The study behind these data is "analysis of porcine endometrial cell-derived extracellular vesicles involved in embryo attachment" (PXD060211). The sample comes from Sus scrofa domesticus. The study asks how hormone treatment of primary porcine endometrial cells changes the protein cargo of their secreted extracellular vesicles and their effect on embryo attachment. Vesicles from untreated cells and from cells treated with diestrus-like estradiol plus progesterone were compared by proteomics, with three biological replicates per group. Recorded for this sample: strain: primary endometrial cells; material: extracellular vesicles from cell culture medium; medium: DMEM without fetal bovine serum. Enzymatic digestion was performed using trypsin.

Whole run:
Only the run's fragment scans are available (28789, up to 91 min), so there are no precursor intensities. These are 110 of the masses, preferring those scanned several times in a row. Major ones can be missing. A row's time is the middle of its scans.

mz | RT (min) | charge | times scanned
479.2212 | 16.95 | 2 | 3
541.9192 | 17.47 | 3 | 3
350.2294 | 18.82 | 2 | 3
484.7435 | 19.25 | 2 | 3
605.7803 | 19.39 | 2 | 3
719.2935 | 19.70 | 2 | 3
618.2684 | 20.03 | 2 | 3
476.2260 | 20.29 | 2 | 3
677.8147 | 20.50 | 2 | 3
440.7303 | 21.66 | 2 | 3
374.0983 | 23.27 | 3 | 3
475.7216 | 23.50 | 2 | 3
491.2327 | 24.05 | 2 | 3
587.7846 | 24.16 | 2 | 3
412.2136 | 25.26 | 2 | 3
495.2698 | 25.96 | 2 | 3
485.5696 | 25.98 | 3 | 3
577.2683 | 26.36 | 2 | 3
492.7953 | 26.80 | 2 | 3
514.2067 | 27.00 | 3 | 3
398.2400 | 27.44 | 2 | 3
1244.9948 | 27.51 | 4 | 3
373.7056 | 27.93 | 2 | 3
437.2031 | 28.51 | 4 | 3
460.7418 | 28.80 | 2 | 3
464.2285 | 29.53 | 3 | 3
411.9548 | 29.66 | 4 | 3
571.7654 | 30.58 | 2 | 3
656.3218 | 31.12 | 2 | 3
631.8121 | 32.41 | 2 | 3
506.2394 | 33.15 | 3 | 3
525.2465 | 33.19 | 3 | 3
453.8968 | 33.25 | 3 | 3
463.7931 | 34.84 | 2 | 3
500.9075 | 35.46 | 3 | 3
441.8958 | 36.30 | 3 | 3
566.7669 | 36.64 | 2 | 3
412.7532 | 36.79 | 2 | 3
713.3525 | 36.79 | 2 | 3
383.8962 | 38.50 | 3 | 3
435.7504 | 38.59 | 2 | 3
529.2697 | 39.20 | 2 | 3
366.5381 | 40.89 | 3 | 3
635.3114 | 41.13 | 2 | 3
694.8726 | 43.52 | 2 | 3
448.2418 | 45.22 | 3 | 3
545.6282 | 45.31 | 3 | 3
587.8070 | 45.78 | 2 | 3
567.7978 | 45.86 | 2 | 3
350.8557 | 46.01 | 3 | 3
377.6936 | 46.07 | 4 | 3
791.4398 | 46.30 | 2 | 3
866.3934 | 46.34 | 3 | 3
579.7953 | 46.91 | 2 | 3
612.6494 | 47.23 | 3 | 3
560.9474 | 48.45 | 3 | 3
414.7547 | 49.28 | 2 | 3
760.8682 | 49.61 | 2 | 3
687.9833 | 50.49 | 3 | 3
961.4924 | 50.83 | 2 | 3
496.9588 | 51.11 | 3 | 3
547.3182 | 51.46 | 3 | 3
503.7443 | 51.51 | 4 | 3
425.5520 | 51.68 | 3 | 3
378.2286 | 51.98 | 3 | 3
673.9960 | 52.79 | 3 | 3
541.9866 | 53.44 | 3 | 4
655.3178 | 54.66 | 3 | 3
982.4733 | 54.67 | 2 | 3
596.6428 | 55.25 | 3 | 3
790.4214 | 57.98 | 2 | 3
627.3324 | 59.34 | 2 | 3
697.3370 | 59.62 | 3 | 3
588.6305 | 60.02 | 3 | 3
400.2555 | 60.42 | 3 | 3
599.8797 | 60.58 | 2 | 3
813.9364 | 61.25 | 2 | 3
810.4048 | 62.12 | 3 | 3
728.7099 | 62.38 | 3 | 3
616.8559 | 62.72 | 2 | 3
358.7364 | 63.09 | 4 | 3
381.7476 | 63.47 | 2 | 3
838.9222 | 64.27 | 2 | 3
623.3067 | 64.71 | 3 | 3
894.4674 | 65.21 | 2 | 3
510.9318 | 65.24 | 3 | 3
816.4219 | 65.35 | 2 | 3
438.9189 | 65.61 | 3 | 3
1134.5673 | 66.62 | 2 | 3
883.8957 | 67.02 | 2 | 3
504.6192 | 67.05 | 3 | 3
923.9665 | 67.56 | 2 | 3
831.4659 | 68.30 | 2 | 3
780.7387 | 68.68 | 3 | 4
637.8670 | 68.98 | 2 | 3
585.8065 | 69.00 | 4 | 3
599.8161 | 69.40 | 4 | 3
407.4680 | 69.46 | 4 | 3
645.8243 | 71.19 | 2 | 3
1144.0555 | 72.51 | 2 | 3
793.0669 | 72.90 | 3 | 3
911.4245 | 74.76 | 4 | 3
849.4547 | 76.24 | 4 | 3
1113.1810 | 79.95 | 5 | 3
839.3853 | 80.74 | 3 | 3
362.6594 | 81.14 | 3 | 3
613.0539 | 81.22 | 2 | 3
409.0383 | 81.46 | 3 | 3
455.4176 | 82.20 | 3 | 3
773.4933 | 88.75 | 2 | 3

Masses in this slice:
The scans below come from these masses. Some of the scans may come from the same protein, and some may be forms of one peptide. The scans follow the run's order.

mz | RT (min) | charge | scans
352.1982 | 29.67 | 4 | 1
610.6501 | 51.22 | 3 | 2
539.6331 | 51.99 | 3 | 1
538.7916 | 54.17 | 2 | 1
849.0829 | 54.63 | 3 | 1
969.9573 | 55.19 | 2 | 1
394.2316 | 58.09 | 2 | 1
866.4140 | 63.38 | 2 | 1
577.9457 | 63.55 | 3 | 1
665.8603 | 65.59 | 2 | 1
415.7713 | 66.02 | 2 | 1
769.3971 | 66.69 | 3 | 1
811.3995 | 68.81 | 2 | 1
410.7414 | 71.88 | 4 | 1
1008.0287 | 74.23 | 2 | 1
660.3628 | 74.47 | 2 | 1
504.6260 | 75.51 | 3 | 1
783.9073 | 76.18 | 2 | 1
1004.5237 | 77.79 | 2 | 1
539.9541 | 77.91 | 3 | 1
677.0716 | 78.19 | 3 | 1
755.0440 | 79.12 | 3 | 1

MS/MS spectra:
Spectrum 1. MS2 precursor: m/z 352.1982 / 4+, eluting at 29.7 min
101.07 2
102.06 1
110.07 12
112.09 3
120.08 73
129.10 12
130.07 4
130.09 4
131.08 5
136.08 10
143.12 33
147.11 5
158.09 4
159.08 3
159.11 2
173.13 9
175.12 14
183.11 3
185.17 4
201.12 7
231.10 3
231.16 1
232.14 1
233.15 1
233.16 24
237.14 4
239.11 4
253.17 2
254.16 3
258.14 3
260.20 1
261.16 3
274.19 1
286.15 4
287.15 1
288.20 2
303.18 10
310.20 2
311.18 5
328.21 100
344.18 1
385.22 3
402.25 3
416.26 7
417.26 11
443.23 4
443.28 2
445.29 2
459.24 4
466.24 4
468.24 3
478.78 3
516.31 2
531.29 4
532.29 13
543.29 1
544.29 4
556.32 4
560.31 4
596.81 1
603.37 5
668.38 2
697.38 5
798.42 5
Leading candidate: VLSAVHTHSAVQR isolated at M+1
Confidence: confident, 99%
Matched peaks:
101.07 2 imm. Q
102.06 1 unknown
110.07 12 imm. H
112.09 3 imm. R-17
120.08 73 unknown
129.10 12 unknown
130.07 4 unknown
130.09 4 unknown
131.08 5 unknown
136.08 10 unknown
143.12 33 unknown
147.11 5 unknown
158.09 4 y1-17
159.08 3 unknown
159.11 2 unknown
173.13 9 unknown
175.12 14 y1
183.11 3 unknown
185.17 4 a2
201.12 7 unknown
231.10 3 unknown
231.16 1 unknown
232.14 1 unknown
233.15 1 unknown
233.16 24 unknown
237.14 4 unknown
239.11 4 unknown
253.17 2 unknown
254.16 3 unknown
258.14 3 unknown
260.20 1 unknown
261.16 3 unknown
274.19 1 unknown
286.15 4 y2-17
287.15 1 unknown
288.20 2 unknown
303.18 10 y2
310.20 2 unknown
311.18 5 unknown
328.21 100 unknown
344.18 1 unknown
385.22 3 y3-17
402.25 3 y3
416.26 7 unknown
417.26 11 unknown
443.23 4 unknown
443.28 2 unknown
445.29 2 unknown
459.24 4 y8-18^2
466.24 4 unknown
468.24 3 y8^2
478.78 3 unknown
516.31 2 unknown
531.29 4 unknown
532.29 13 unknown
543.29 1 y5-17
544.29 4 y10-18^2
556.32 4 unknown
560.31 4 y5
596.81 1 y11^2
603.37 5 unknown
668.38 2 unknown
697.38 5 y6
798.42 5 y7

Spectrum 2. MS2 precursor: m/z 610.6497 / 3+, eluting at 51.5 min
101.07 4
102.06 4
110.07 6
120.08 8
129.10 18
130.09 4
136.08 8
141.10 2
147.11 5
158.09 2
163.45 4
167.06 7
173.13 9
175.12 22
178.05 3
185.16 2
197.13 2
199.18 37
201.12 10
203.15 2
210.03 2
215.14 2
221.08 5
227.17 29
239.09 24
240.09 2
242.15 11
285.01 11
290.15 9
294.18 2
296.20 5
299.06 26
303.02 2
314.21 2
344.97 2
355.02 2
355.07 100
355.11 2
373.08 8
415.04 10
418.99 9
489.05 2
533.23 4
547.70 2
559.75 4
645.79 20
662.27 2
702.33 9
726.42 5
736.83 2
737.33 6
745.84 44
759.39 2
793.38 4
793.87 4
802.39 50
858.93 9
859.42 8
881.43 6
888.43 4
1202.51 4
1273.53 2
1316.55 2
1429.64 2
Leading candidate: ILISLATGNREEGGEDR
Confidence: confident, 99%
Matched peaks:
101.07 4 unknown
102.06 4 imm. E
110.07 6 unknown
120.08 8 unknown
129.10 18 unknown
130.09 4 unknown
136.08 8 unknown
141.10 2 unknown
147.11 5 unknown
158.09 2 y1-17
163.45 4 unknown
167.06 7 unknown
173.13 9 IS-28 internal
175.12 22 y1
178.05 3 unknown
185.16 2 unknown
197.13 2 unknown
199.18 37 a2
201.12 10 IS internal
203.15 2 unknown
210.03 2 unknown
215.14 2 unknown
221.08 5 unknown
227.17 29 b2
239.09 24 unknown
240.09 2 unknown
242.15 11 unknown
285.01 11 unknown
290.15 9 y2
294.18 2 unknown
296.20 5 LIS-18 internal
299.06 26 unknown
303.02 2 unknown
314.21 2 LIS internal
344.97 2 unknown
355.02 2 unknown
355.07 100 unknown
355.11 2 unknown
373.08 8 unknown
415.04 10 unknown
418.99 9 unknown
489.05 2 unknown
533.23 4 y5
547.70 2 unknown
559.75 4 y10^2
645.79 20 y12^2
662.27 2 y6
702.33 9 y13^2
726.42 5 unknown
736.83 2 y14-18^2
737.33 6 y14-17^2
745.84 44 y14^2
759.39 2 unknown
793.38 4 y15-18^2
793.87 4 y15-17^2
802.39 50 y15^2
858.93 9 y16^2
859.42 8 unknown
881.43 6 unknown
888.43 4 unknown
1202.51 4 y11-17
1273.53 2 y12-17
1316.55 2 unknown
1429.64 2 unknown

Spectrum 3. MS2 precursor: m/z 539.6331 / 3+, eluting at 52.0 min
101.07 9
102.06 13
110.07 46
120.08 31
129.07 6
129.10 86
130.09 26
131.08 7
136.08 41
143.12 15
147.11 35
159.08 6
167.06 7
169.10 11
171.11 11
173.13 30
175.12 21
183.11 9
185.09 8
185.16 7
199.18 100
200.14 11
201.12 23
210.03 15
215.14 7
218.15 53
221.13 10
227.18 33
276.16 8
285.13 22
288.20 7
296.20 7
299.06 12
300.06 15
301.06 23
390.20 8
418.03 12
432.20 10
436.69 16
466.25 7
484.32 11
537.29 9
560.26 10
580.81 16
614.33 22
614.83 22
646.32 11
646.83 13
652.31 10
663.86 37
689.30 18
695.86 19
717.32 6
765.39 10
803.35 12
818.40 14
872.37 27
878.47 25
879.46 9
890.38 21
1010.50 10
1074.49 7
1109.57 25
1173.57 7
Leading candidate: LIVGLM(ox)RPPAYGDAK
Confidence: fairly confident, 90%
Matched peaks:
101.07 9 unknown
102.06 13 unknown
110.07 46 unknown
120.08 31 unknown
129.07 6 unknown
129.10 86 y1-18
130.09 26 y1-17
131.08 7 unknown
136.08 41 imm. Y
143.12 15 unknown
147.11 35 y1
159.08 6 unknown
167.06 7 unknown
169.10 11 unknown
171.11 11 unknown
173.13 30 unknown
175.12 21 unknown
183.11 9 unknown
185.09 8 unknown
185.16 7 unknown
199.18 100 a2
200.14 11 y2-18
201.12 23 y2-17
210.03 15 unknown
215.14 7 unknown
218.15 53 y2
221.13 10 unknown
227.18 33 b2
276.16 8 unknown
285.13 22 unknown
288.20 7 unknown
296.20 7 unknown
299.06 12 unknown
300.06 15 unknown
301.06 23 unknown
390.20 8 y4
418.03 12 unknown
432.20 10 unknown
436.69 16 unknown
466.25 7 unknown
484.32 11 unknown
537.29 9 unknown
560.26 10 unknown
580.81 16 unknown
614.33 22 y12-64^2
614.83 22 y12-64^2 M+1
646.32 11 y12^2
646.83 13 y12^2 M+1
652.31 10 unknown
663.86 37 y13-64^2
689.30 18 unknown
695.86 19 y13^2
717.32 6 unknown
765.39 10 unknown
803.35 12 unknown
818.40 14 y8
872.37 27 unknown
878.47 25 unknown
879.46 9 unknown
890.38 21 unknown
1010.50 10 unknown
1074.49 7 unknown
1109.57 25 unknown
1173.57 7 unknown

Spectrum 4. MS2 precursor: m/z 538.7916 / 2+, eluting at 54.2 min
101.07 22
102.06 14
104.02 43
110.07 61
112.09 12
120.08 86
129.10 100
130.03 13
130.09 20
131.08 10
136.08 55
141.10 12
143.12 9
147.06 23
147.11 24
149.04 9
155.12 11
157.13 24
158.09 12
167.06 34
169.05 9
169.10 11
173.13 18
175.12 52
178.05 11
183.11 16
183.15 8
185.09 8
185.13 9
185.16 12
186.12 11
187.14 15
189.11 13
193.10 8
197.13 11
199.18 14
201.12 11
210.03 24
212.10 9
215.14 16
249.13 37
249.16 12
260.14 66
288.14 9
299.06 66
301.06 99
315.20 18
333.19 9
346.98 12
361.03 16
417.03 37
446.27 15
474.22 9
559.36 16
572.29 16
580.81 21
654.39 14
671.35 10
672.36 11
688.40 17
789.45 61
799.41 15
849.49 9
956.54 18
Leading candidate: C[+71.0371]LTEILASR
Confidence: fairly confident, 90%
Matched peaks:
101.07 22 unknown
102.06 14 imm. E
104.02 43 unknown
110.07 61 unknown
112.09 12 imm. R-17
120.08 86 unknown
129.10 100 unknown
130.03 13 unknown
130.09 20 unknown
131.08 10 unknown
136.08 55 unknown
141.10 12 unknown
143.12 9 unknown
147.06 23 a1
147.11 24 unknown
149.04 9 unknown
155.12 11 unknown
157.13 24 unknown
158.09 12 y1-17
167.06 34 unknown
169.05 9 unknown
169.10 11 unknown
173.13 18 unknown
175.12 52 y1
178.05 11 unknown
183.11 16 unknown
183.15 8 unknown
185.09 8 unknown
185.13 9 unknown
185.16 12 unknown
186.12 11 unknown
187.14 15 unknown
189.11 13 unknown
193.10 8 unknown
197.13 11 unknown
199.18 14 unknown
201.12 11 unknown
210.03 24 unknown
212.10 9 unknown
215.14 16 unknown
249.13 37 unknown
249.16 12 unknown
260.14 66 a2
288.14 9 b2
299.06 66 unknown
301.06 99 unknown
315.20 18 unknown
333.19 9 y3
346.98 12 unknown
361.03 16 unknown
417.03 37 unknown
446.27 15 y4
474.22 9 unknown
559.36 16 y5
572.29 16 unknown
580.81 21 unknown
654.39 14 unknown
671.35 10 unknown
672.36 11 unknown
688.40 17 y6
789.45 61 y7
799.41 15 unknown
849.49 9 unknown
956.54 18 unknown

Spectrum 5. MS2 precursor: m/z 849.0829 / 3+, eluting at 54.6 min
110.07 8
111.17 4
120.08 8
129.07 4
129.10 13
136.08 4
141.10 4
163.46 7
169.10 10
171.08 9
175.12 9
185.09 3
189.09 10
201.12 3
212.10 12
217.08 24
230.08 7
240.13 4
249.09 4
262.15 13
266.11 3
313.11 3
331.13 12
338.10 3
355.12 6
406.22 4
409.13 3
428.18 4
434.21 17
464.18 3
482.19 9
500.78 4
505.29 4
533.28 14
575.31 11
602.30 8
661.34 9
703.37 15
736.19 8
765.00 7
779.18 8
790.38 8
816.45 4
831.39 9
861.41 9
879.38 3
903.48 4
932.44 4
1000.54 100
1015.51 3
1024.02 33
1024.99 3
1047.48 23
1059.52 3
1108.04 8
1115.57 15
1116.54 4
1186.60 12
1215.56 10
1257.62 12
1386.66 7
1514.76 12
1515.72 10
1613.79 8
Leading candidate: TDNPAPAAGHVQEAADPSLQALESR
Confidence: confident, 99%
Matched peaks:
110.07 8 imm. H
111.17 4 unknown
120.08 8 unknown
129.07 4 AG internal
129.10 13 unknown
136.08 4 unknown
141.10 4 PA-28 internal
163.46 7 unknown
169.10 10 PA internal
171.08 9 unknown
175.12 9 y1
185.09 3 PS internal
189.09 10 a2
201.12 3 SL internal
212.10 12 NP internal
217.08 24 b2
230.08 7 DN internal
240.13 4 APA internal
249.09 4 unknown
262.15 13 y2
266.11 3 unknown
313.11 3 b3-18
331.13 12 b3
338.10 3 unknown
355.12 6 unknown
406.22 4 unknown
409.13 3 unknown
428.18 4 b4
434.21 17 PAAGH internal
464.18 3 unknown
482.19 9 b5-17
500.78 4 y9^2
505.29 4 unknown
533.28 14 PAAGHV internal
575.31 11 y5
602.30 8 unknown
661.34 9 unknown
703.37 15 y6
736.19 8 unknown
765.00 7 unknown
779.18 8 unknown
790.38 8 unknown
816.45 4 y7
831.39 9 unknown
861.41 9 unknown
879.38 3 unknown
903.48 4 y8
932.44 4 unknown
1000.54 100 y9
1015.51 3 y20-17^2
1024.02 33 y20^2
1024.99 3 unknown
1047.48 23 unknown
1059.52 3 y21^2
1108.04 8 y22^2
1115.57 15 y10
1116.54 4 unknown
1186.60 12 y11
1215.56 10 unknown
1257.62 12 y12
1386.66 7 unknown
1514.76 12 y14
1515.72 10 unknown
1613.79 8 y15

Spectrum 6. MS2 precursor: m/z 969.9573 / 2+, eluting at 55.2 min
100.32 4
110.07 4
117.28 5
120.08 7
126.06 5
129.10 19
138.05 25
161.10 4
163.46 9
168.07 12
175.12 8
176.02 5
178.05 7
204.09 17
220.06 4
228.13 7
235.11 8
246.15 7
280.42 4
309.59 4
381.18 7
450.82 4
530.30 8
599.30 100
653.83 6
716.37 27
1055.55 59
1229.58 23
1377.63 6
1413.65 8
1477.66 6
Leading candidate: FSVQTM[+15.9949]C[+71.0371]PIEGEGNIAR
Confidence: fairly confident, 90%
Matched peaks:
100.32 4 unknown
110.07 4 unknown
117.28 5 unknown
120.08 7 imm. F
126.06 5 unknown
129.10 19 unknown
138.05 25 unknown
161.10 4 unknown
163.46 9 unknown
168.07 12 unknown
175.12 8 y1
176.02 5 unknown
178.05 7 unknown
204.09 17 unknown
220.06 4 unknown
228.13 7 unknown
235.11 8 b2
246.15 7 y2
280.42 4 unknown
309.59 4 unknown
381.18 7 unknown
450.82 4 unknown
530.30 8 y5
599.30 100 unknown
653.83 6 unknown
716.37 27 y7
1055.55 59 y10
1229.58 23 y11
1377.63 6 unknown
1413.65 8 unknown
1477.66 6 y13

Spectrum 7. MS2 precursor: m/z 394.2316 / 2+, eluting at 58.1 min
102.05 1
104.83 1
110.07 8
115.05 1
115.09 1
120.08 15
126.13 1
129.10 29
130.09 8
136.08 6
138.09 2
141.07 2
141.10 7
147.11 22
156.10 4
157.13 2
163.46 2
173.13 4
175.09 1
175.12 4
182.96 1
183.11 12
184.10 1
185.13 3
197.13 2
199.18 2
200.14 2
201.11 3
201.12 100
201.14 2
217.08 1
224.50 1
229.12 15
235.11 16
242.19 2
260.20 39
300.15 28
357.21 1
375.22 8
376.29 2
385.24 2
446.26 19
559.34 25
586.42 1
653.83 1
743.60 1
Leading candidate: DLIADLK
Confidence: fairly confident, 90%
Matched peaks:
102.05 1 unknown
104.83 1 unknown
110.07 8 unknown
115.05 1 unknown
115.09 1 unknown
120.08 15 unknown
126.13 1 unknown
129.10 29 y1-18
130.09 8 y1-17
136.08 6 unknown
138.09 2 unknown
141.07 2 unknown
141.10 7 unknown
147.11 22 y1
156.10 4 unknown
157.13 2 IA-28 internal
163.46 2 unknown
173.13 4 unknown
175.09 1 unknown
175.12 4 unknown
182.96 1 unknown
183.11 12 unknown
184.10 1 unknown
185.13 3 IA internal
197.13 2 unknown
199.18 2 unknown
200.14 2 unknown
201.11 3 unknown
201.12 100 a2
201.14 2 unknown
217.08 1 unknown
224.50 1 unknown
229.12 15 b2
235.11 16 unknown
242.19 2 y2-18
260.20 39 y2
300.15 28 IAD internal
357.21 1 y3-18
375.22 8 y3
376.29 2 unknown
385.24 2 unknown
446.26 19 y4
559.34 25 y5
586.42 1 unknown
653.83 1 unknown
743.60 1 unknown

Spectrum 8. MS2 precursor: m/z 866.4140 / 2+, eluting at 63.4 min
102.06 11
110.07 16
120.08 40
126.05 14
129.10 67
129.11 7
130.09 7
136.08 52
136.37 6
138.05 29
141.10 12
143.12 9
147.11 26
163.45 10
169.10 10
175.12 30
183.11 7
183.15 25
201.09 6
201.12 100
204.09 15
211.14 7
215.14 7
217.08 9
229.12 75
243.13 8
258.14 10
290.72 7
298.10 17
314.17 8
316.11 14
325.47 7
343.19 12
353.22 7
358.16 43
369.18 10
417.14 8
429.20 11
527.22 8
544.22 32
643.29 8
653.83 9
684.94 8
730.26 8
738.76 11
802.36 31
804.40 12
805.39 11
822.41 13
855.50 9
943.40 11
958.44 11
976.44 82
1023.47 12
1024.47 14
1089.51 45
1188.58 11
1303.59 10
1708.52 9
Leading candidate: DLEADVIGDTSGHFQK
Confidence: confident, 99%
Matched peaks:
102.06 11 imm. E
110.07 16 imm. H
120.08 40 imm. F
126.05 14 unknown
129.10 67 y1-18
129.11 7 unknown
130.09 7 y1-17
136.08 52 unknown
136.37 6 unknown
138.05 29 unknown
141.10 12 unknown
143.12 9 unknown
147.11 26 y1
163.45 10 unknown
169.10 10 unknown
175.12 30 unknown
183.11 7 unknown
183.15 25 unknown
201.09 6 EA internal
201.12 100 a2
204.09 15 unknown
211.14 7 unknown
215.14 7 LE-28 internal
217.08 9 DT internal
229.12 75 b2
243.13 8 LE internal
258.14 10 y2-17
290.72 7 unknown
298.10 17 EAD-18 internal
314.17 8 LEA internal
316.11 14 EAD internal
325.47 7 unknown
343.19 12 unknown
353.22 7 unknown
358.16 43 b3
369.18 10 unknown
417.14 8 unknown
429.20 11 b4
527.22 8 unknown
544.22 32 b5
643.29 8 b6
653.83 9 unknown
684.94 8 unknown
730.26 8 unknown
738.76 11 unknown
802.36 31 unknown
804.40 12 y7
805.39 11 unknown
822.41 13 unknown
855.50 9 unknown
943.40 11 unknown
958.44 11 y9-18
976.44 82 y9
1023.47 12 unknown
1024.47 14 unknown
1089.51 45 y10
1188.58 11 y11
1303.59 10 unknown
1708.52 9 unknown

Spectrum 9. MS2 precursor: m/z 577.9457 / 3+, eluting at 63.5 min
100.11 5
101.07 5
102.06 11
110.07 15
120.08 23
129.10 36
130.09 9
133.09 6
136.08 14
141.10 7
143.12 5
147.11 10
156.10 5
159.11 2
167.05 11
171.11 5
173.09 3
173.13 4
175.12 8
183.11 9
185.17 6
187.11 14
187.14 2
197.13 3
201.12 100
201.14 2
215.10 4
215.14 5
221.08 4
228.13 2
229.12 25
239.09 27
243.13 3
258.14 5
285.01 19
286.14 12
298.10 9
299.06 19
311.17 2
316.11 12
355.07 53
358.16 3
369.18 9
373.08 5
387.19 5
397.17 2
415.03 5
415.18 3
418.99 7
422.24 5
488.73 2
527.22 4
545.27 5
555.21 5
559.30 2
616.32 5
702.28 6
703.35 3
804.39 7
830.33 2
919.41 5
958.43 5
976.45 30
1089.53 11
Same neutral mass as scan 8, at another charge and at about the same time. The peaks in common include scan 8's b2, b3, y1, y7, y9 and y10.
Leading candidate: DLEADVIGDTSGHFQK
Confidence: confident, 99%
Matched peaks:
100.11 5 unknown
101.07 5 imm. Q
102.06 11 imm. E
110.07 15 imm. H
120.08 23 imm. F
129.10 36 y1-18
130.09 9 y1-17
133.09 6 unknown
136.08 14 unknown
141.10 7 unknown
143.12 5 IG-28 internal
147.11 10 y1
156.10 5 unknown
159.11 2 unknown
167.05 11 unknown
171.11 5 IG internal
173.09 3 unknown
173.13 4 unknown
175.12 8 unknown
183.11 9 unknown
185.17 6 unknown
187.11 14 DV-28 internal
187.14 2 unknown
197.13 3 unknown
201.12 100 a2
201.14 2 unknown
215.10 4 DV internal
215.14 5 LE-28 internal
221.08 4 unknown
228.13 2 unknown
229.12 25 b2
239.09 27 unknown
243.13 3 LE internal
258.14 5 y2-17
285.01 19 unknown
286.14 12 ADV internal
298.10 9 EAD-18 internal
299.06 19 unknown
311.17 2 unknown
316.11 12 EAD internal
355.07 53 unknown
358.16 3 b3
369.18 9 unknown
373.08 5 unknown
387.19 5 IGDT internal
397.17 2 unknown
415.03 5 unknown
415.18 3 EADV internal
418.99 7 unknown
422.24 5 y3
488.73 2 y9^2
527.22 4 unknown
545.27 5 y10^2
555.21 5 unknown
559.30 2 y4
616.32 5 y5
702.28 6 unknown
703.35 3 y6
804.39 7 y7
830.33 2 unknown
919.41 5 y8
958.43 5 y9-18
976.45 30 y9
1089.53 11 y10

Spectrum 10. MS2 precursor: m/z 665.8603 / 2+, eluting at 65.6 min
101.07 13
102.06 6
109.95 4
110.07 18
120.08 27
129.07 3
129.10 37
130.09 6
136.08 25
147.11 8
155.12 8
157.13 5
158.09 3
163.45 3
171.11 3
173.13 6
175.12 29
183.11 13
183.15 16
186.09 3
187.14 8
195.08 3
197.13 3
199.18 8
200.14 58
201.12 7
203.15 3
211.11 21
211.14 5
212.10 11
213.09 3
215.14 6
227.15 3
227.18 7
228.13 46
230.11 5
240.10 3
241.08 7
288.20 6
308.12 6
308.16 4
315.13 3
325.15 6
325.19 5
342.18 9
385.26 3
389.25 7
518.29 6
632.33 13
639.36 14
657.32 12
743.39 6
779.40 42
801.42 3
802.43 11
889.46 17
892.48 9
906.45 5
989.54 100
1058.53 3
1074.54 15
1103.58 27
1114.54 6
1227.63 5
Leading candidate: NLNPIFNETLR
Confidence: confident, 99%
Matched peaks:
101.07 13 unknown
102.06 6 imm. E
109.95 4 unknown
110.07 18 unknown
120.08 27 imm. F
129.07 3 unknown
129.10 37 unknown
130.09 6 unknown
136.08 25 unknown
147.11 8 unknown
155.12 8 unknown
157.13 5 unknown
158.09 3 y1-17
163.45 3 unknown
171.11 3 unknown
173.13 6 unknown
175.12 29 y1
183.11 13 unknown
183.15 16 PI-28 internal
186.09 3 unknown
187.14 8 TL-28 internal
195.08 3 unknown
197.13 3 TL-18 internal
199.18 8 unknown
200.14 58 a2
201.12 7 unknown
203.15 3 unknown
211.11 21 b2-17
211.14 5 PI internal
212.10 11 NP internal
213.09 3 unknown
215.14 6 TL internal
227.15 3 unknown
227.18 7 unknown
228.13 46 b2
230.11 5 unknown
240.10 3 unknown
241.08 7 unknown
288.20 6 y2
308.12 6 unknown
308.16 4 y5-17^2
315.13 3 unknown
325.15 6 b3-17
325.19 5 LNP internal
342.18 9 b3
385.26 3 unknown
389.25 7 y3
518.29 6 y4
632.33 13 y5
639.36 14 unknown
657.32 12 unknown
743.39 6 unknown
779.40 42 y6
801.42 3 unknown
802.43 11 unknown
889.46 17 unknown
892.48 9 y7
906.45 5 unknown
989.54 100 y8
1058.53 3 unknown
1074.54 15 unknown
1103.58 27 y9
1114.54 6 unknown
1227.63 5 unknown

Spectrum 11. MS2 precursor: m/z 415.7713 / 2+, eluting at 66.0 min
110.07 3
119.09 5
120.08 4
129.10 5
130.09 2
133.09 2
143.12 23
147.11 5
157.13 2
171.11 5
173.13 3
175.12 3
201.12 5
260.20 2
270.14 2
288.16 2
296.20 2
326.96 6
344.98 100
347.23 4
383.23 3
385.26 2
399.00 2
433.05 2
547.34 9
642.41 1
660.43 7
Leading candidate: GLLSLSLK
Confidence: confident, 98%
Matched peaks:
110.07 3 unknown
119.09 5 unknown
120.08 4 unknown
129.10 5 y1-18
130.09 2 y1-17
133.09 2 unknown
143.12 23 a2
147.11 5 y1
157.13 2 unknown
171.11 5 b2
173.13 3 unknown
175.12 3 unknown
201.12 5 unknown
260.20 2 y2
270.14 2 SLS-18 internal
288.16 2 SLS internal
296.20 2 unknown
326.96 6 unknown
344.98 100 unknown
347.23 4 y3
383.23 3 unknown
385.26 2 unknown
399.00 2 unknown
433.05 2 unknown
547.34 9 y5
642.41 1 unknown
660.43 7 y6

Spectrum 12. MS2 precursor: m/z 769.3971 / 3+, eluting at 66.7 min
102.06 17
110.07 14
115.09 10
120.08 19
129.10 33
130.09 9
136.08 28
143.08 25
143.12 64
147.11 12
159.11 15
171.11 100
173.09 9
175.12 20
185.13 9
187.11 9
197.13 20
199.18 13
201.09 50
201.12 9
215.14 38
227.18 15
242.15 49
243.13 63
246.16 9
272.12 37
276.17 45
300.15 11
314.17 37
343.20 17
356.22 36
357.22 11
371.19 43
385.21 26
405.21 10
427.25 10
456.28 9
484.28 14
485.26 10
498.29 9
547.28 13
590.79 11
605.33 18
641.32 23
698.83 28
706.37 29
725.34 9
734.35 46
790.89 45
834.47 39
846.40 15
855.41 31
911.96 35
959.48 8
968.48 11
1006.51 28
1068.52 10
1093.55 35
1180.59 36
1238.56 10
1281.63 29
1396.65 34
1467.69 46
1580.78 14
Leading candidate: VAAEILEIADTSSGDKTSLETR
Confidence: confident, 99%
Matched peaks:
102.06 17 imm. E
110.07 14 unknown
115.09 10 AA-28 internal
120.08 19 unknown
129.10 33 unknown
130.09 9 unknown
136.08 28 unknown
143.08 25 AA internal
143.12 64 a2
147.11 12 unknown
159.11 15 unknown
171.11 100 b2
173.09 9 AE-28 internal
175.12 20 y1
185.13 9 IA internal
187.11 9 unknown
197.13 20 unknown
199.18 13 IL-28 internal
201.09 50 AE internal
201.12 9 SL internal
215.14 38 EI-28 internal
227.18 15 IL internal
242.15 49 b3
243.13 63 EI internal
246.16 9 unknown
272.12 37 AAE internal
276.17 45 y2
300.15 11 IAD internal
314.17 37 AEI internal
343.20 17 a4
356.22 36 EIL internal
357.22 11 unknown
371.19 43 b4
385.21 26 AAEI internal
405.21 10 y3
427.25 10 AEIL internal
456.28 9 a5
484.28 14 b5
485.26 10 EILE internal
498.29 9 unknown
547.28 13 y10^2
590.79 11 y11^2
605.33 18 y5
641.32 23 y12^2
698.83 28 y13^2
706.37 29 y6
725.34 9 y14-18^2
734.35 46 y14^2
790.89 45 y15^2
834.47 39 y7
846.40 15 y16-18^2
855.41 31 y16^2
911.96 35 y17^2
959.48 8 unknown
968.48 11 y18^2
1006.51 28 y9
1068.52 10 y20^2
1093.55 35 y10
1180.59 36 y11
1238.56 10 unknown
1281.63 29 y12
1396.65 34 y13
1467.69 46 y14
1580.78 14 y15

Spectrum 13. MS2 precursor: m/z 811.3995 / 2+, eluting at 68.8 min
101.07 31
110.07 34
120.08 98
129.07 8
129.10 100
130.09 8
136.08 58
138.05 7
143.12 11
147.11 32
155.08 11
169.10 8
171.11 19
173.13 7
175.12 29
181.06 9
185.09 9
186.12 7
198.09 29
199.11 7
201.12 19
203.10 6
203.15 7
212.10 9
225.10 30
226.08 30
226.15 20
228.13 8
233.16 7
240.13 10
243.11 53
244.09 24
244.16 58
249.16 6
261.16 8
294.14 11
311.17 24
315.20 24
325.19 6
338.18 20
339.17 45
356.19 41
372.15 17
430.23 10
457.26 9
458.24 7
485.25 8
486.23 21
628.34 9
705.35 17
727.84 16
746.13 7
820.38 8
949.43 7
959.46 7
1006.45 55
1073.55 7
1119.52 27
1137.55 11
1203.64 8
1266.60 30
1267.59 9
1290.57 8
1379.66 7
Leading candidate: QNLFLGEDQFDAPK
Confidence: confident, 99%
Matched peaks:
101.07 31 a1
110.07 34 unknown
120.08 98 imm. F
129.07 8 unknown
129.10 100 y1-18
130.09 8 y1-17
136.08 58 unknown
138.05 7 unknown
143.12 11 LG-28 internal
147.11 32 y1
155.08 11 unknown
169.10 8 AP internal
171.11 19 LG internal
173.13 7 unknown
175.12 29 unknown
181.06 9 unknown
185.09 9 unknown
186.12 7 unknown
198.09 29 unknown
199.11 7 unknown
201.12 19 unknown
203.10 6 unknown
203.15 7 unknown
212.10 9 unknown
225.10 30 b2-18
226.08 30 b2-17
226.15 20 y2-18
228.13 8 NL internal
233.16 7 LF-28 internal
240.13 10 unknown
243.11 53 b2
244.09 24 DQ internal
244.16 58 y2
249.16 6 unknown
261.16 8 LF internal
294.14 11 unknown
311.17 24 unknown
315.20 24 y3
325.19 6 unknown
338.18 20 b3-18
339.17 45 b3-17
356.19 41 b3
372.15 17 unknown
430.23 10 y4
457.26 9 unknown
458.24 7 unknown
485.25 8 b4-18
486.23 21 b4-17
628.34 9 unknown
705.35 17 y6
727.84 16 unknown
746.13 7 unknown
820.38 8 y7
949.43 7 y8
959.46 7 unknown
1006.45 55 y9
1073.55 7 unknown
1119.52 27 unknown
1137.55 11 unknown
1203.64 8 unknown
1266.60 30 y11
1267.59 9 unknown
1290.57 8 b11-17
1379.66 7 unknown

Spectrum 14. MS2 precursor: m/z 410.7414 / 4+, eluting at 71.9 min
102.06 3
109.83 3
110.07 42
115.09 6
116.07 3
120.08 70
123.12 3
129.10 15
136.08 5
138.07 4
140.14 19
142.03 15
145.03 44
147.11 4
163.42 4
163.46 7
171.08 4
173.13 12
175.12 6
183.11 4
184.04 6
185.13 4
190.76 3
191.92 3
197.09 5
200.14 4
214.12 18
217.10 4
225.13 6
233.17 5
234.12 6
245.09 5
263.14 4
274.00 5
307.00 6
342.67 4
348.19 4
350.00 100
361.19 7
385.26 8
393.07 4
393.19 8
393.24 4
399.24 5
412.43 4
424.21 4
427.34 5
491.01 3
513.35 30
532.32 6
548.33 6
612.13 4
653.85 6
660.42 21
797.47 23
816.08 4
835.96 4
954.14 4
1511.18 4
Leading candidate: VNFLAANIHFPLRK
Confidence: confident, 99%
Matched peaks:
102.06 3 unknown
109.83 3 unknown
110.07 42 imm. H
115.09 6 unknown
116.07 3 unknown
120.08 70 imm. F
123.12 3 unknown
129.10 15 y1-18
136.08 5 unknown
138.07 4 unknown
140.14 19 unknown
142.03 15 unknown
145.03 44 unknown
147.11 4 y1
163.42 4 unknown
163.46 7 unknown
171.08 4 unknown
173.13 12 unknown
175.12 6 unknown
183.11 4 unknown
184.04 6 unknown
185.13 4 unknown
190.76 3 unknown
191.92 3 unknown
197.09 5 b2-17
200.14 4 y3-17^2
214.12 18 b2
217.10 4 unknown
225.13 6 unknown
233.17 5 unknown
234.12 6 unknown
245.09 5 unknown
263.14 4 unknown
274.00 5 unknown
307.00 6 unknown
342.67 4 unknown
348.19 4 unknown
350.00 100 unknown
361.19 7 b3
385.26 8 unknown
393.07 4 unknown
393.19 8 unknown
393.24 4 unknown
399.24 5 y6^2
412.43 4 unknown
424.21 4 unknown
427.34 5 unknown
491.01 3 unknown
513.35 30 y4
532.32 6 unknown
548.33 6 y9^2
612.13 4 unknown
653.85 6 unknown
660.42 21 y5
797.47 23 unknown
816.08 4 unknown
835.96 4 unknown
954.14 4 unknown
1511.18 4 unknown

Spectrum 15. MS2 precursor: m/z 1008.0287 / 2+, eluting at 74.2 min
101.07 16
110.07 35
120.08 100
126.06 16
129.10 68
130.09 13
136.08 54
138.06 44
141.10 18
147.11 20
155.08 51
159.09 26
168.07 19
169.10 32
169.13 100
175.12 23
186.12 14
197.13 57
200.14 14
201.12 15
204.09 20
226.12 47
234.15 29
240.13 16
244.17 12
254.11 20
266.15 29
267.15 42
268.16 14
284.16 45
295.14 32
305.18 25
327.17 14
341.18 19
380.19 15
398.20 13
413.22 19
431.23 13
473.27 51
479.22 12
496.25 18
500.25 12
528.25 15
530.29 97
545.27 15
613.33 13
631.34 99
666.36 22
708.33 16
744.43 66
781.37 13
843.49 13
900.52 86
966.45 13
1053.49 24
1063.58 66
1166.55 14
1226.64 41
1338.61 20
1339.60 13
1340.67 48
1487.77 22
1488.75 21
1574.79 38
Leading candidate: ATAPVSFNYYGVITGPAASK isolated at M+1
Confidence: confident, 99%
Matched peaks:
101.07 16 unknown
110.07 35 unknown
120.08 100 imm. F
126.06 16 unknown
129.10 68 y1-18
130.09 13 y1-17
136.08 54 imm. Y
138.06 44 unknown
141.10 18 AP-28 internal
147.11 20 y1
155.08 51 b2-18
159.09 26 unknown
168.07 19 unknown
169.10 32 AP internal
169.13 100 PV-28 internal
175.12 23 unknown
186.12 14 unknown
197.13 57 PV internal
200.14 14 unknown
201.12 15 unknown
204.09 20 unknown
226.12 47 b3-18
234.15 29 y2
240.13 16 PAA internal
244.17 12 unknown
254.11 20 unknown
266.15 29 PVS-18 internal
267.15 42 unknown
268.16 14 unknown
284.16 45 PVS internal
295.14 32 unknown
305.18 25 y3
327.17 14 TGPA internal
341.18 19 b4
380.19 15 unknown
398.20 13 unknown
413.22 19 unknown
431.23 13 PVSF internal
473.27 51 y5
479.22 12 unknown
496.25 18 unknown
500.25 12 unknown
528.25 15 unknown
530.29 97 y6
545.27 15 PVSFN internal
613.33 13 y7-18
631.34 99 y7
666.36 22 unknown
708.33 16 unknown
744.43 66 y8
781.37 13 unknown
843.49 13 y9
900.52 86 y10
966.45 13 unknown
1053.49 24 unknown
1063.58 66 y11
1166.55 14 unknown
1226.64 41 y12
1338.61 20 unknown
1339.60 13 unknown
1340.67 48 y13
1487.77 22 unknown
1488.75 21 unknown
1574.79 38 y15

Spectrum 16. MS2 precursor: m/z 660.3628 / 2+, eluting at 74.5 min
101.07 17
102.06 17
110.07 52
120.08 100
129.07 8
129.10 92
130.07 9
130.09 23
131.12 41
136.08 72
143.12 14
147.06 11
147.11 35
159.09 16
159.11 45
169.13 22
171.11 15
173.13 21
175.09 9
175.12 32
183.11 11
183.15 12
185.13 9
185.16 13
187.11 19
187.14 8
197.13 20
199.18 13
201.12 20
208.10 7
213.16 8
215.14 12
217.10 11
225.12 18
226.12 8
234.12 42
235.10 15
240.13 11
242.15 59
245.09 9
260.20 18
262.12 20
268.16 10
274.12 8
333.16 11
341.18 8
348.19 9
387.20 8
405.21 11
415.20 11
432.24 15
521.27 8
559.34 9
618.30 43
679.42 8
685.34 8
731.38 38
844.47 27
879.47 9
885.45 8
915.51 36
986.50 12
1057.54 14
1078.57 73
Leading candidate: LQYALIGEAWR
Confidence: fairly confident, 90%
Matched peaks:
101.07 17 imm. Q
102.06 17 imm. E
110.07 52 unknown
120.08 100 unknown
129.07 8 unknown
129.10 92 unknown
130.07 9 unknown
130.09 23 unknown
131.12 41 unknown
136.08 72 imm. Y
143.12 14 unknown
147.06 11 unknown
147.11 35 unknown
159.09 16 imm. W
159.11 45 unknown
169.13 22 unknown
171.11 15 unknown
173.13 21 unknown
175.09 9 unknown
175.12 32 y1
183.11 11 unknown
183.15 12 unknown
185.13 9 unknown
185.16 13 unknown
187.11 19 unknown
187.14 8 unknown
197.13 20 unknown
199.18 13 unknown
201.12 20 unknown
208.10 7 unknown
213.16 8 unknown
215.14 12 unknown
217.10 11 unknown
225.12 18 b2-17
226.12 8 unknown
234.12 42 unknown
235.10 15 unknown
240.13 11 unknown
242.15 59 b2
245.09 9 unknown
260.20 18 unknown
262.12 20 unknown
268.16 10 unknown
274.12 8 unknown
333.16 11 unknown
341.18 8 unknown
348.19 9 YAL internal
387.20 8 b3-18
405.21 11 b3
415.20 11 unknown
432.24 15 y3
521.27 8 unknown
559.34 9 unknown
618.30 43 y5
679.42 8 unknown
685.34 8 unknown
731.38 38 y6
844.47 27 y7
879.47 9 unknown
885.45 8 unknown
915.51 36 y8
986.50 12 unknown
1057.54 14 unknown
1078.57 73 y9

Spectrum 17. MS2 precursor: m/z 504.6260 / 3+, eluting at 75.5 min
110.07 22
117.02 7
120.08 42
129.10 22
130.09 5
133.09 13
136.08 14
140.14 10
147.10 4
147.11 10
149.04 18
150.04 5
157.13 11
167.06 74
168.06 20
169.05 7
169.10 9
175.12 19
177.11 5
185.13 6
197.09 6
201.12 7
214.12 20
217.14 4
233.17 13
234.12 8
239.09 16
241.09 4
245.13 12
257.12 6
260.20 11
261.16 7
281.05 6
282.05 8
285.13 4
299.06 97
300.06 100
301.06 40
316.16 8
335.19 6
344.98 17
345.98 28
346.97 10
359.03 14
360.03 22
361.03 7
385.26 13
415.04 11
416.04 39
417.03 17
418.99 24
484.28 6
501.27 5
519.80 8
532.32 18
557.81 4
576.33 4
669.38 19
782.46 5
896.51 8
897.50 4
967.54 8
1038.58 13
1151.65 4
Relative to scan 14, this peptide measures about 128.08 Da lighter. The peaks in common include scan 14's b2. Shifted by that mass, divided by the ion's charge: that scan's y5 to 532.32 (y4 here), y6^2 to 335.19 (y5^2 here), y9^2 to 484.28 (y8^2 here).
Leading candidate: VNFLAANIHFPLR
Confidence: fairly confident, 90%
Matched peaks:
110.07 22 imm. H
117.02 7 unknown
120.08 42 imm. F
129.10 22 unknown
130.09 5 unknown
133.09 13 unknown
136.08 14 unknown
140.14 10 unknown
147.10 4 unknown
147.11 10 unknown
149.04 18 unknown
150.04 5 unknown
157.13 11 unknown
167.06 74 unknown
168.06 20 unknown
169.05 7 unknown
169.10 9 unknown
175.12 19 y1
177.11 5 unknown
185.13 6 unknown
197.09 6 b2-17
201.12 7 unknown
214.12 20 b2
217.14 4 unknown
233.17 13 unknown
234.12 8 unknown
239.09 16 unknown
241.09 4 unknown
245.13 12 unknown
257.12 6 AAN internal
260.20 11 unknown
261.16 7 unknown
281.05 6 unknown
282.05 8 unknown
285.13 4 unknown
299.06 97 unknown
300.06 100 unknown
301.06 40 unknown
316.16 8 unknown
335.19 6 y5^2
344.98 17 unknown
345.98 28 unknown
346.97 10 unknown
359.03 14 unknown
360.03 22 unknown
361.03 7 unknown
385.26 13 y3
415.04 11 unknown
416.04 39 unknown
417.03 17 unknown
418.99 24 unknown
484.28 6 y8^2
501.27 5 unknown
519.80 8 y9^2
532.32 18 y4
557.81 4 unknown
576.33 4 y10^2
669.38 19 y5
782.46 5 y6
896.51 8 y7
897.50 4 unknown
967.54 8 y8
1038.58 13 y9
1151.65 4 y10

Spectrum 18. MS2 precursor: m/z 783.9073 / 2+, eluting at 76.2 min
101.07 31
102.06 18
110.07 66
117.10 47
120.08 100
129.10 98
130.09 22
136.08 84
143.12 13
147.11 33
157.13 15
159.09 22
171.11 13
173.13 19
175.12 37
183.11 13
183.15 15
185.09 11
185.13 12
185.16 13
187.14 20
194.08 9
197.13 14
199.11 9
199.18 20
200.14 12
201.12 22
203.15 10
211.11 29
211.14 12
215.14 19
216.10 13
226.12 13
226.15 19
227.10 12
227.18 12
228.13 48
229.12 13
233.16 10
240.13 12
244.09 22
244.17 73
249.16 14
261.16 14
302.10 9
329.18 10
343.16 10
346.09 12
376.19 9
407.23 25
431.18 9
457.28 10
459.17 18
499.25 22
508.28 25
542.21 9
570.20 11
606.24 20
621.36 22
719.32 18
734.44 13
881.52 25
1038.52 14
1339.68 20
Leading candidate: VQDDDIFIITYPK
Confidence: confident, 99%
Matched peaks:
101.07 31 imm. Q
102.06 18 unknown
110.07 66 unknown
117.10 47 unknown
120.08 100 imm. F
129.10 98 y1-18
130.09 22 y1-17
136.08 84 imm. Y
143.12 13 unknown
147.11 33 y1
157.13 15 unknown
159.09 22 unknown
171.11 13 unknown
173.13 19 unknown
175.12 37 unknown
183.11 13 unknown
183.15 15 unknown
185.09 11 unknown
185.13 12 unknown
185.16 13 unknown
187.14 20 unknown
194.08 9 unknown
197.13 14 unknown
199.11 9 unknown
199.18 20 unknown
200.14 12 a2
201.12 22 unknown
203.15 10 unknown
211.11 29 b2-17
211.14 12 unknown
215.14 19 unknown
216.10 13 unknown
226.12 13 unknown
226.15 19 y2-18
227.10 12 unknown
227.18 12 unknown
228.13 48 b2
229.12 13 unknown
233.16 10 unknown
240.13 12 unknown
244.09 22 unknown
244.17 73 y2
249.16 14 unknown
261.16 14 unknown
302.10 9 unknown
329.18 10 unknown
343.16 10 b3
346.09 12 DDD internal
376.19 9 DIF internal
407.23 25 y3
431.18 9 unknown
457.28 10 unknown
459.17 18 DDDI internal
499.25 22 unknown
508.28 25 y4
542.21 9 unknown
570.20 11 unknown
606.24 20 unknown
621.36 22 y5
719.32 18 unknown
734.44 13 y6
881.52 25 y7
1038.52 14 unknown
1339.68 20 y11

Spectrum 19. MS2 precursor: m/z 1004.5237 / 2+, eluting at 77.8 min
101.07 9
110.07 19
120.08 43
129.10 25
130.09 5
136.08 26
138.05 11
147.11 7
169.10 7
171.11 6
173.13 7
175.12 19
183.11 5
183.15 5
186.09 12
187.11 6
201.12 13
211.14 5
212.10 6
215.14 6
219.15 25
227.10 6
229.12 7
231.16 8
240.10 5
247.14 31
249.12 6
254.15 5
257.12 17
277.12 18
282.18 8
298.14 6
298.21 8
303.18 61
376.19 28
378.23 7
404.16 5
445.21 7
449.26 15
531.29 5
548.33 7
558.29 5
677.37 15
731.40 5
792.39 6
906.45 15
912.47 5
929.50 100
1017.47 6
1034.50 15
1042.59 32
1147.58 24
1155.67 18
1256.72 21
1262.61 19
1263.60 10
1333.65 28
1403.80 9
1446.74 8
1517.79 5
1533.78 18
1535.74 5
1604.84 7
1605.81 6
Leading candidate: ANAM(ox)SNFTLLPTSLLDQR
Confidence: fairly confident, 90%
Matched peaks:
101.07 9 imm. Q
110.07 19 unknown
120.08 43 imm. F
129.10 25 unknown
130.09 5 unknown
136.08 26 unknown
138.05 11 unknown
147.11 7 unknown
169.10 7 unknown
171.11 6 unknown
173.13 7 SL-28 internal
175.12 19 y1
183.11 5 SL-18 internal
183.15 5 LP-28 internal
186.09 12 b2
187.11 6 unknown
201.12 13 SL internal
211.14 5 LP internal
212.10 6 unknown
215.14 6 TL internal
219.15 25 unknown
227.10 6 unknown
229.12 7 LD internal
231.16 8 unknown
240.10 5 b3-17
247.14 31 unknown
249.12 6 FT internal
254.15 5 unknown
257.12 17 b3
277.12 18 unknown
282.18 8 unknown
298.14 6 unknown
298.21 8 unknown
303.18 61 y2
376.19 28 unknown
378.23 7 unknown
404.16 5 b4
445.21 7 unknown
449.26 15 unknown
531.29 5 y4
548.33 7 unknown
558.29 5 unknown
677.37 15 unknown
731.40 5 unknown
792.39 6 unknown
906.45 15 unknown
912.47 5 y8-17
929.50 100 y8
1017.47 6 unknown
1034.50 15 unknown
1042.59 32 y9
1147.58 24 unknown
1155.67 18 y10
1256.72 21 y11
1262.61 19 unknown
1263.60 10 unknown
1333.65 28 unknown
1403.80 9 y12
1446.74 8 unknown
1517.79 5 unknown
1533.78 18 unknown
1535.74 5 unknown
1604.84 7 unknown
1605.81 6 unknown

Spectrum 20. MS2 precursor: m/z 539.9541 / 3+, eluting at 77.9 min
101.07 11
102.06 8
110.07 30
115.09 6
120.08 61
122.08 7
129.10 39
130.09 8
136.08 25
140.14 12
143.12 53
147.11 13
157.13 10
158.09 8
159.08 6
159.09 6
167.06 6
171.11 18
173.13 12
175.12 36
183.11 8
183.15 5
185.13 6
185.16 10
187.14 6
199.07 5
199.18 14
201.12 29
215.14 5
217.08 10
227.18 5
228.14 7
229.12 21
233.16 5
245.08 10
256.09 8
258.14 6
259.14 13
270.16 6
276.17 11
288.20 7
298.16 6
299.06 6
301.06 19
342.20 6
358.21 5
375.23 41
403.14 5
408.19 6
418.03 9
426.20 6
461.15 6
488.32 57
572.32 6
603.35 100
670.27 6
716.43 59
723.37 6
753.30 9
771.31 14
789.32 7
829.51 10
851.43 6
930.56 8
Leading candidate: GLGTDEDTIIDIVTR
Confidence: fairly confident, 90%
Matched peaks:
101.07 11 unknown
102.06 8 imm. E
110.07 30 unknown
115.09 6 unknown
120.08 61 unknown
122.08 7 unknown
129.10 39 unknown
130.09 8 unknown
136.08 25 unknown
140.14 12 unknown
143.12 53 a2
147.11 13 unknown
157.13 10 unknown
158.09 8 y1-17
159.08 6 GT internal
159.09 6 unknown
167.06 6 unknown
171.11 18 b2
173.13 12 VT-28 internal
175.12 36 y1
183.11 8 VT-18 internal
183.15 5 unknown
185.13 6 unknown
185.16 10 unknown
187.14 6 TI-28 internal
199.07 5 TD-18 internal
199.18 14 II-28 internal
201.12 29 VT internal
215.14 5 TI internal
217.08 10 TD internal
227.18 5 II internal
228.14 7 b3
229.12 21 ID internal
233.16 5 unknown
245.08 10 DE internal
256.09 8 unknown
258.14 6 unknown
259.14 13 y2-17
270.16 6 unknown
276.17 11 y2
288.20 7 unknown
298.16 6 unknown
299.06 6 unknown
301.06 19 unknown
342.20 6 IID internal
358.21 5 y3-17
375.23 41 y3
403.14 5 GTDE internal
408.19 6 unknown
418.03 9 unknown
426.20 6 unknown
461.15 6 TDED internal
488.32 57 y4
572.32 6 unknown
603.35 100 y5
670.27 6 b7-18
716.43 59 y6
723.37 6 unknown
753.30 9 unknown
771.31 14 b8-18
789.32 7 b8
829.51 10 y7
851.43 6 unknown
930.56 8 y8

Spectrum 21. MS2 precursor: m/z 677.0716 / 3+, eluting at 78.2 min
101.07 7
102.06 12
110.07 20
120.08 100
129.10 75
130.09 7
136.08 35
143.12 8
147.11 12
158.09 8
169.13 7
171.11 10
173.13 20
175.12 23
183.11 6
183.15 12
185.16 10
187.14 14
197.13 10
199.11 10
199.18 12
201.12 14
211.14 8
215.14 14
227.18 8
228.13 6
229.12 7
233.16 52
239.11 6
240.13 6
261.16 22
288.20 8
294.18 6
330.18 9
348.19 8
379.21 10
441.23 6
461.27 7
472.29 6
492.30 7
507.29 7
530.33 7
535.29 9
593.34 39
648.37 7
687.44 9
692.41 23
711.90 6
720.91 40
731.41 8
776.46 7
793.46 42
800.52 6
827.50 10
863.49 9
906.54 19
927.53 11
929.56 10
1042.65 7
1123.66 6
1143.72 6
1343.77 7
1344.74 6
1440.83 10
Leading candidate: LFSLKPPSGPVLTVTLFGR
Confidence: fairly confident, 90%
Matched peaks:
101.07 7 unknown
102.06 12 unknown
110.07 20 unknown
120.08 100 imm. F
129.10 75 unknown
130.09 7 unknown
136.08 35 unknown
143.12 8 unknown
147.11 12 unknown
158.09 8 y1-17
169.13 7 PV-28 internal
171.11 10 unknown
173.13 20 SL-28 internal
175.12 23 y1
183.11 6 SL-18 internal
183.15 12 unknown
185.16 10 unknown
187.14 14 LT-28 internal
197.13 10 PV internal
199.11 10 unknown
199.18 12 unknown
201.12 14 SL internal
211.14 8 unknown
215.14 14 LT internal
227.18 8 unknown
228.13 6 unknown
229.12 7 unknown
233.16 52 a2
239.11 6 unknown
240.13 6 unknown
261.16 22 b2
288.20 8 unknown
294.18 6 unknown
330.18 9 b3-18
348.19 8 b3
379.21 10 y3
441.23 6 unknown
461.27 7 b4
472.29 6 unknown
492.30 7 y4
507.29 7 unknown
530.33 7 unknown
535.29 9 PPSGPV internal
593.34 39 y5
648.37 7 unknown
687.44 9 unknown
692.41 23 y6
711.90 6 y14-18^2
720.91 40 y14^2
731.41 8 unknown
776.46 7 y15-17^2
793.46 42 y7
800.52 6 unknown
827.50 10 unknown
863.49 9 unknown
906.54 19 y8
927.53 11 b9
929.56 10 unknown
1042.65 7 unknown
1123.66 6 b11
1143.72 6 unknown
1343.77 7 y13
1344.74 6 unknown
1440.83 10 y14

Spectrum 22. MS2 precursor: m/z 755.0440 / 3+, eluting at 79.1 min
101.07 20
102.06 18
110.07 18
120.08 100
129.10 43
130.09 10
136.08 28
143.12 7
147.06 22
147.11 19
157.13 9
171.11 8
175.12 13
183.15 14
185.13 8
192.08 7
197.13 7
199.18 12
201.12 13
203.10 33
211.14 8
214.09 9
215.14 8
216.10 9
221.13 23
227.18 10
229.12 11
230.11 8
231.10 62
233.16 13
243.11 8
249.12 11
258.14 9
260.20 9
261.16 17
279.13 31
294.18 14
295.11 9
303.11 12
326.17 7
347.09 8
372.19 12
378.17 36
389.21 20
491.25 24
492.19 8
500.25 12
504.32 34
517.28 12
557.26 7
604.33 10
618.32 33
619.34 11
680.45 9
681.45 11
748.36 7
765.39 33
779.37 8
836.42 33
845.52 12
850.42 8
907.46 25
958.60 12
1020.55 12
Leading candidate: TEFLIFM(ox)NTELAAFTQNQK isolated at M+1
Confidence: fairly confident, 95%
Matched peaks:
101.07 20 imm. Q
102.06 18 imm. E
110.07 18 unknown
120.08 100 imm. F
129.10 43 y1-18
130.09 10 y1-17
136.08 28 unknown
143.12 7 unknown
147.06 22 unknown
147.11 19 y1
157.13 9 LA-28 internal
171.11 8 unknown
175.12 13 unknown
183.15 14 unknown
185.13 8 LA internal
192.08 7 unknown
197.13 7 unknown
199.18 12 LI-28 internal
201.12 13 unknown
203.10 33 a2
211.14 8 unknown
214.09 9 unknown
215.14 8 unknown
216.10 9 NT internal
221.13 23 FT-28 internal
227.18 10 LI internal
229.12 11 unknown
230.11 8 TQ internal
231.10 62 b2
233.16 13 FL-28 internal
243.11 8 QN internal
249.12 11 FT internal
258.14 9 y2-17
260.20 9 unknown
261.16 17 FL internal
279.13 31 unknown
294.18 14 unknown
295.11 9 FM(ox) internal
303.11 12 unknown
326.17 7 unknown
347.09 8 unknown
372.19 12 y3-17
378.17 36 b3
389.21 20 y3
491.25 24 b4
492.19 8 unknown
500.25 12 y4-17
504.32 34 unknown
517.28 12 y4
557.26 7 unknown
604.33 10 b5
618.32 33 y5
619.34 11 unknown
680.45 9 unknown
681.45 11 unknown
748.36 7 y6-17
765.39 33 y6
779.37 8 unknown
836.42 33 y7
845.52 12 unknown
850.42 8 unknown
907.46 25 y8
958.60 12 unknown
1020.55 12 y9

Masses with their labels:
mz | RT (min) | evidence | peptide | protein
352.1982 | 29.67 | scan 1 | VLSAVHTHSAVQR isolated at M+1 | AIMP2
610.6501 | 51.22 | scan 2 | ILISLATGNREEGGEDR | Annexin (A0A8D0RSK3)
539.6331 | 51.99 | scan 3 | LIVGLM(ox)RPPAYGDAK | Annexin (A0A8D0RSK3)
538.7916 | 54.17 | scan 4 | C[+71.0371]LTEILASR | Annexin (A0A8D0RSK3)
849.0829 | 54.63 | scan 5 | TDNPAPAAGHVQEAADPSLQALESR | AIMP2
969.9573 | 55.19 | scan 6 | FSVQTM[+15.9949]C[+71.0371]PIEGEGNIAR | AIMP2
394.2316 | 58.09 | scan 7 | DLIADLK | Annexin (A0A8D0RSK3)
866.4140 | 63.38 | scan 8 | DLEADVIGDTSGHFQK | Annexin (A0A8D0RSK3)
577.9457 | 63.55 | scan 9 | DLEADVIGDTSGHFQK | Annexin (A0A8D0RSK3)
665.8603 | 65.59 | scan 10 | NLNPIFNETLR | SYTL1
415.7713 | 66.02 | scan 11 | GLLSLSLK | SYTL1
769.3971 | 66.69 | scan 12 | VAAEILEIADTSSGDKTSLETR | Annexin (A0A8D0RSK3)
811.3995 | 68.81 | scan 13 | QNLFLGEDQFDAPK | VNN1
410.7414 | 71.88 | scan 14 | VNFLAANIHFPLRK | VNN1
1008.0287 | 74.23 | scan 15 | ATAPVSFNYYGVITGPAASK isolated at M+1 | BROX
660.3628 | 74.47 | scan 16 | LQYALIGEAWR | L-gulonate 3-dehydrogenase (A0A480NH47)
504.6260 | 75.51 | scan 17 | VNFLAANIHFPLR | VNN1
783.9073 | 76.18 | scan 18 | VQDDDIFIITYPK | SULT2B1
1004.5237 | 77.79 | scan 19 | ANAM(ox)SNFTLLPTSLLDQR | SULT2B1
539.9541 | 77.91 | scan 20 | GLGTDEDTIIDIVTR | Annexin (A0A8D0RSK3)
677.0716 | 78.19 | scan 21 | LFSLKPPSGPVLTVTLFGR | VNN1
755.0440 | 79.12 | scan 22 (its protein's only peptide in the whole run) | TEFLIFM(ox)NTELAAFTQNQK isolated at M+1 | S100A11 (rests on one peptide)

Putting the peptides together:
- Scans 1, 5 and 6: 3 peptides of Aminoacyl tRNA synthase complex-interacting multifunctional protein 2 (AIMP2, A0A8D1QVJ3). These scans cover residues 34-58, 148-160 and 198-214 of its 319 residues.
- Scans 2, 3, 4, 7, 8, 9, 12 and 20: 7 peptides of Annexin (A0A8D0RSK3). These scans cover residues 72-78, 88-102, 117-125, 144-159, 381-395, 503-519 and 528-549 of its 676 residues.
- Scans 10 and 11: 2 peptides of Synaptotagmin-like protein 1 (SYTL1, A0A8D1BGB7). These scans cover residues 365-375 and 440-447 of its 602 residues.
- Scans 13, 14, 17 and 21: 4 peptides of Pantetheinase (VNN1, Q9BDJ5). These scans cover residues 180-193, 261-274 and 460-478 of its 513 residues.
- Scans 18 and 19: 2 peptides of Sulfotransferase (SULT2B1, A0A8D1CWK4). These scans cover residues 69-81 and 262-279 of its 350 residues.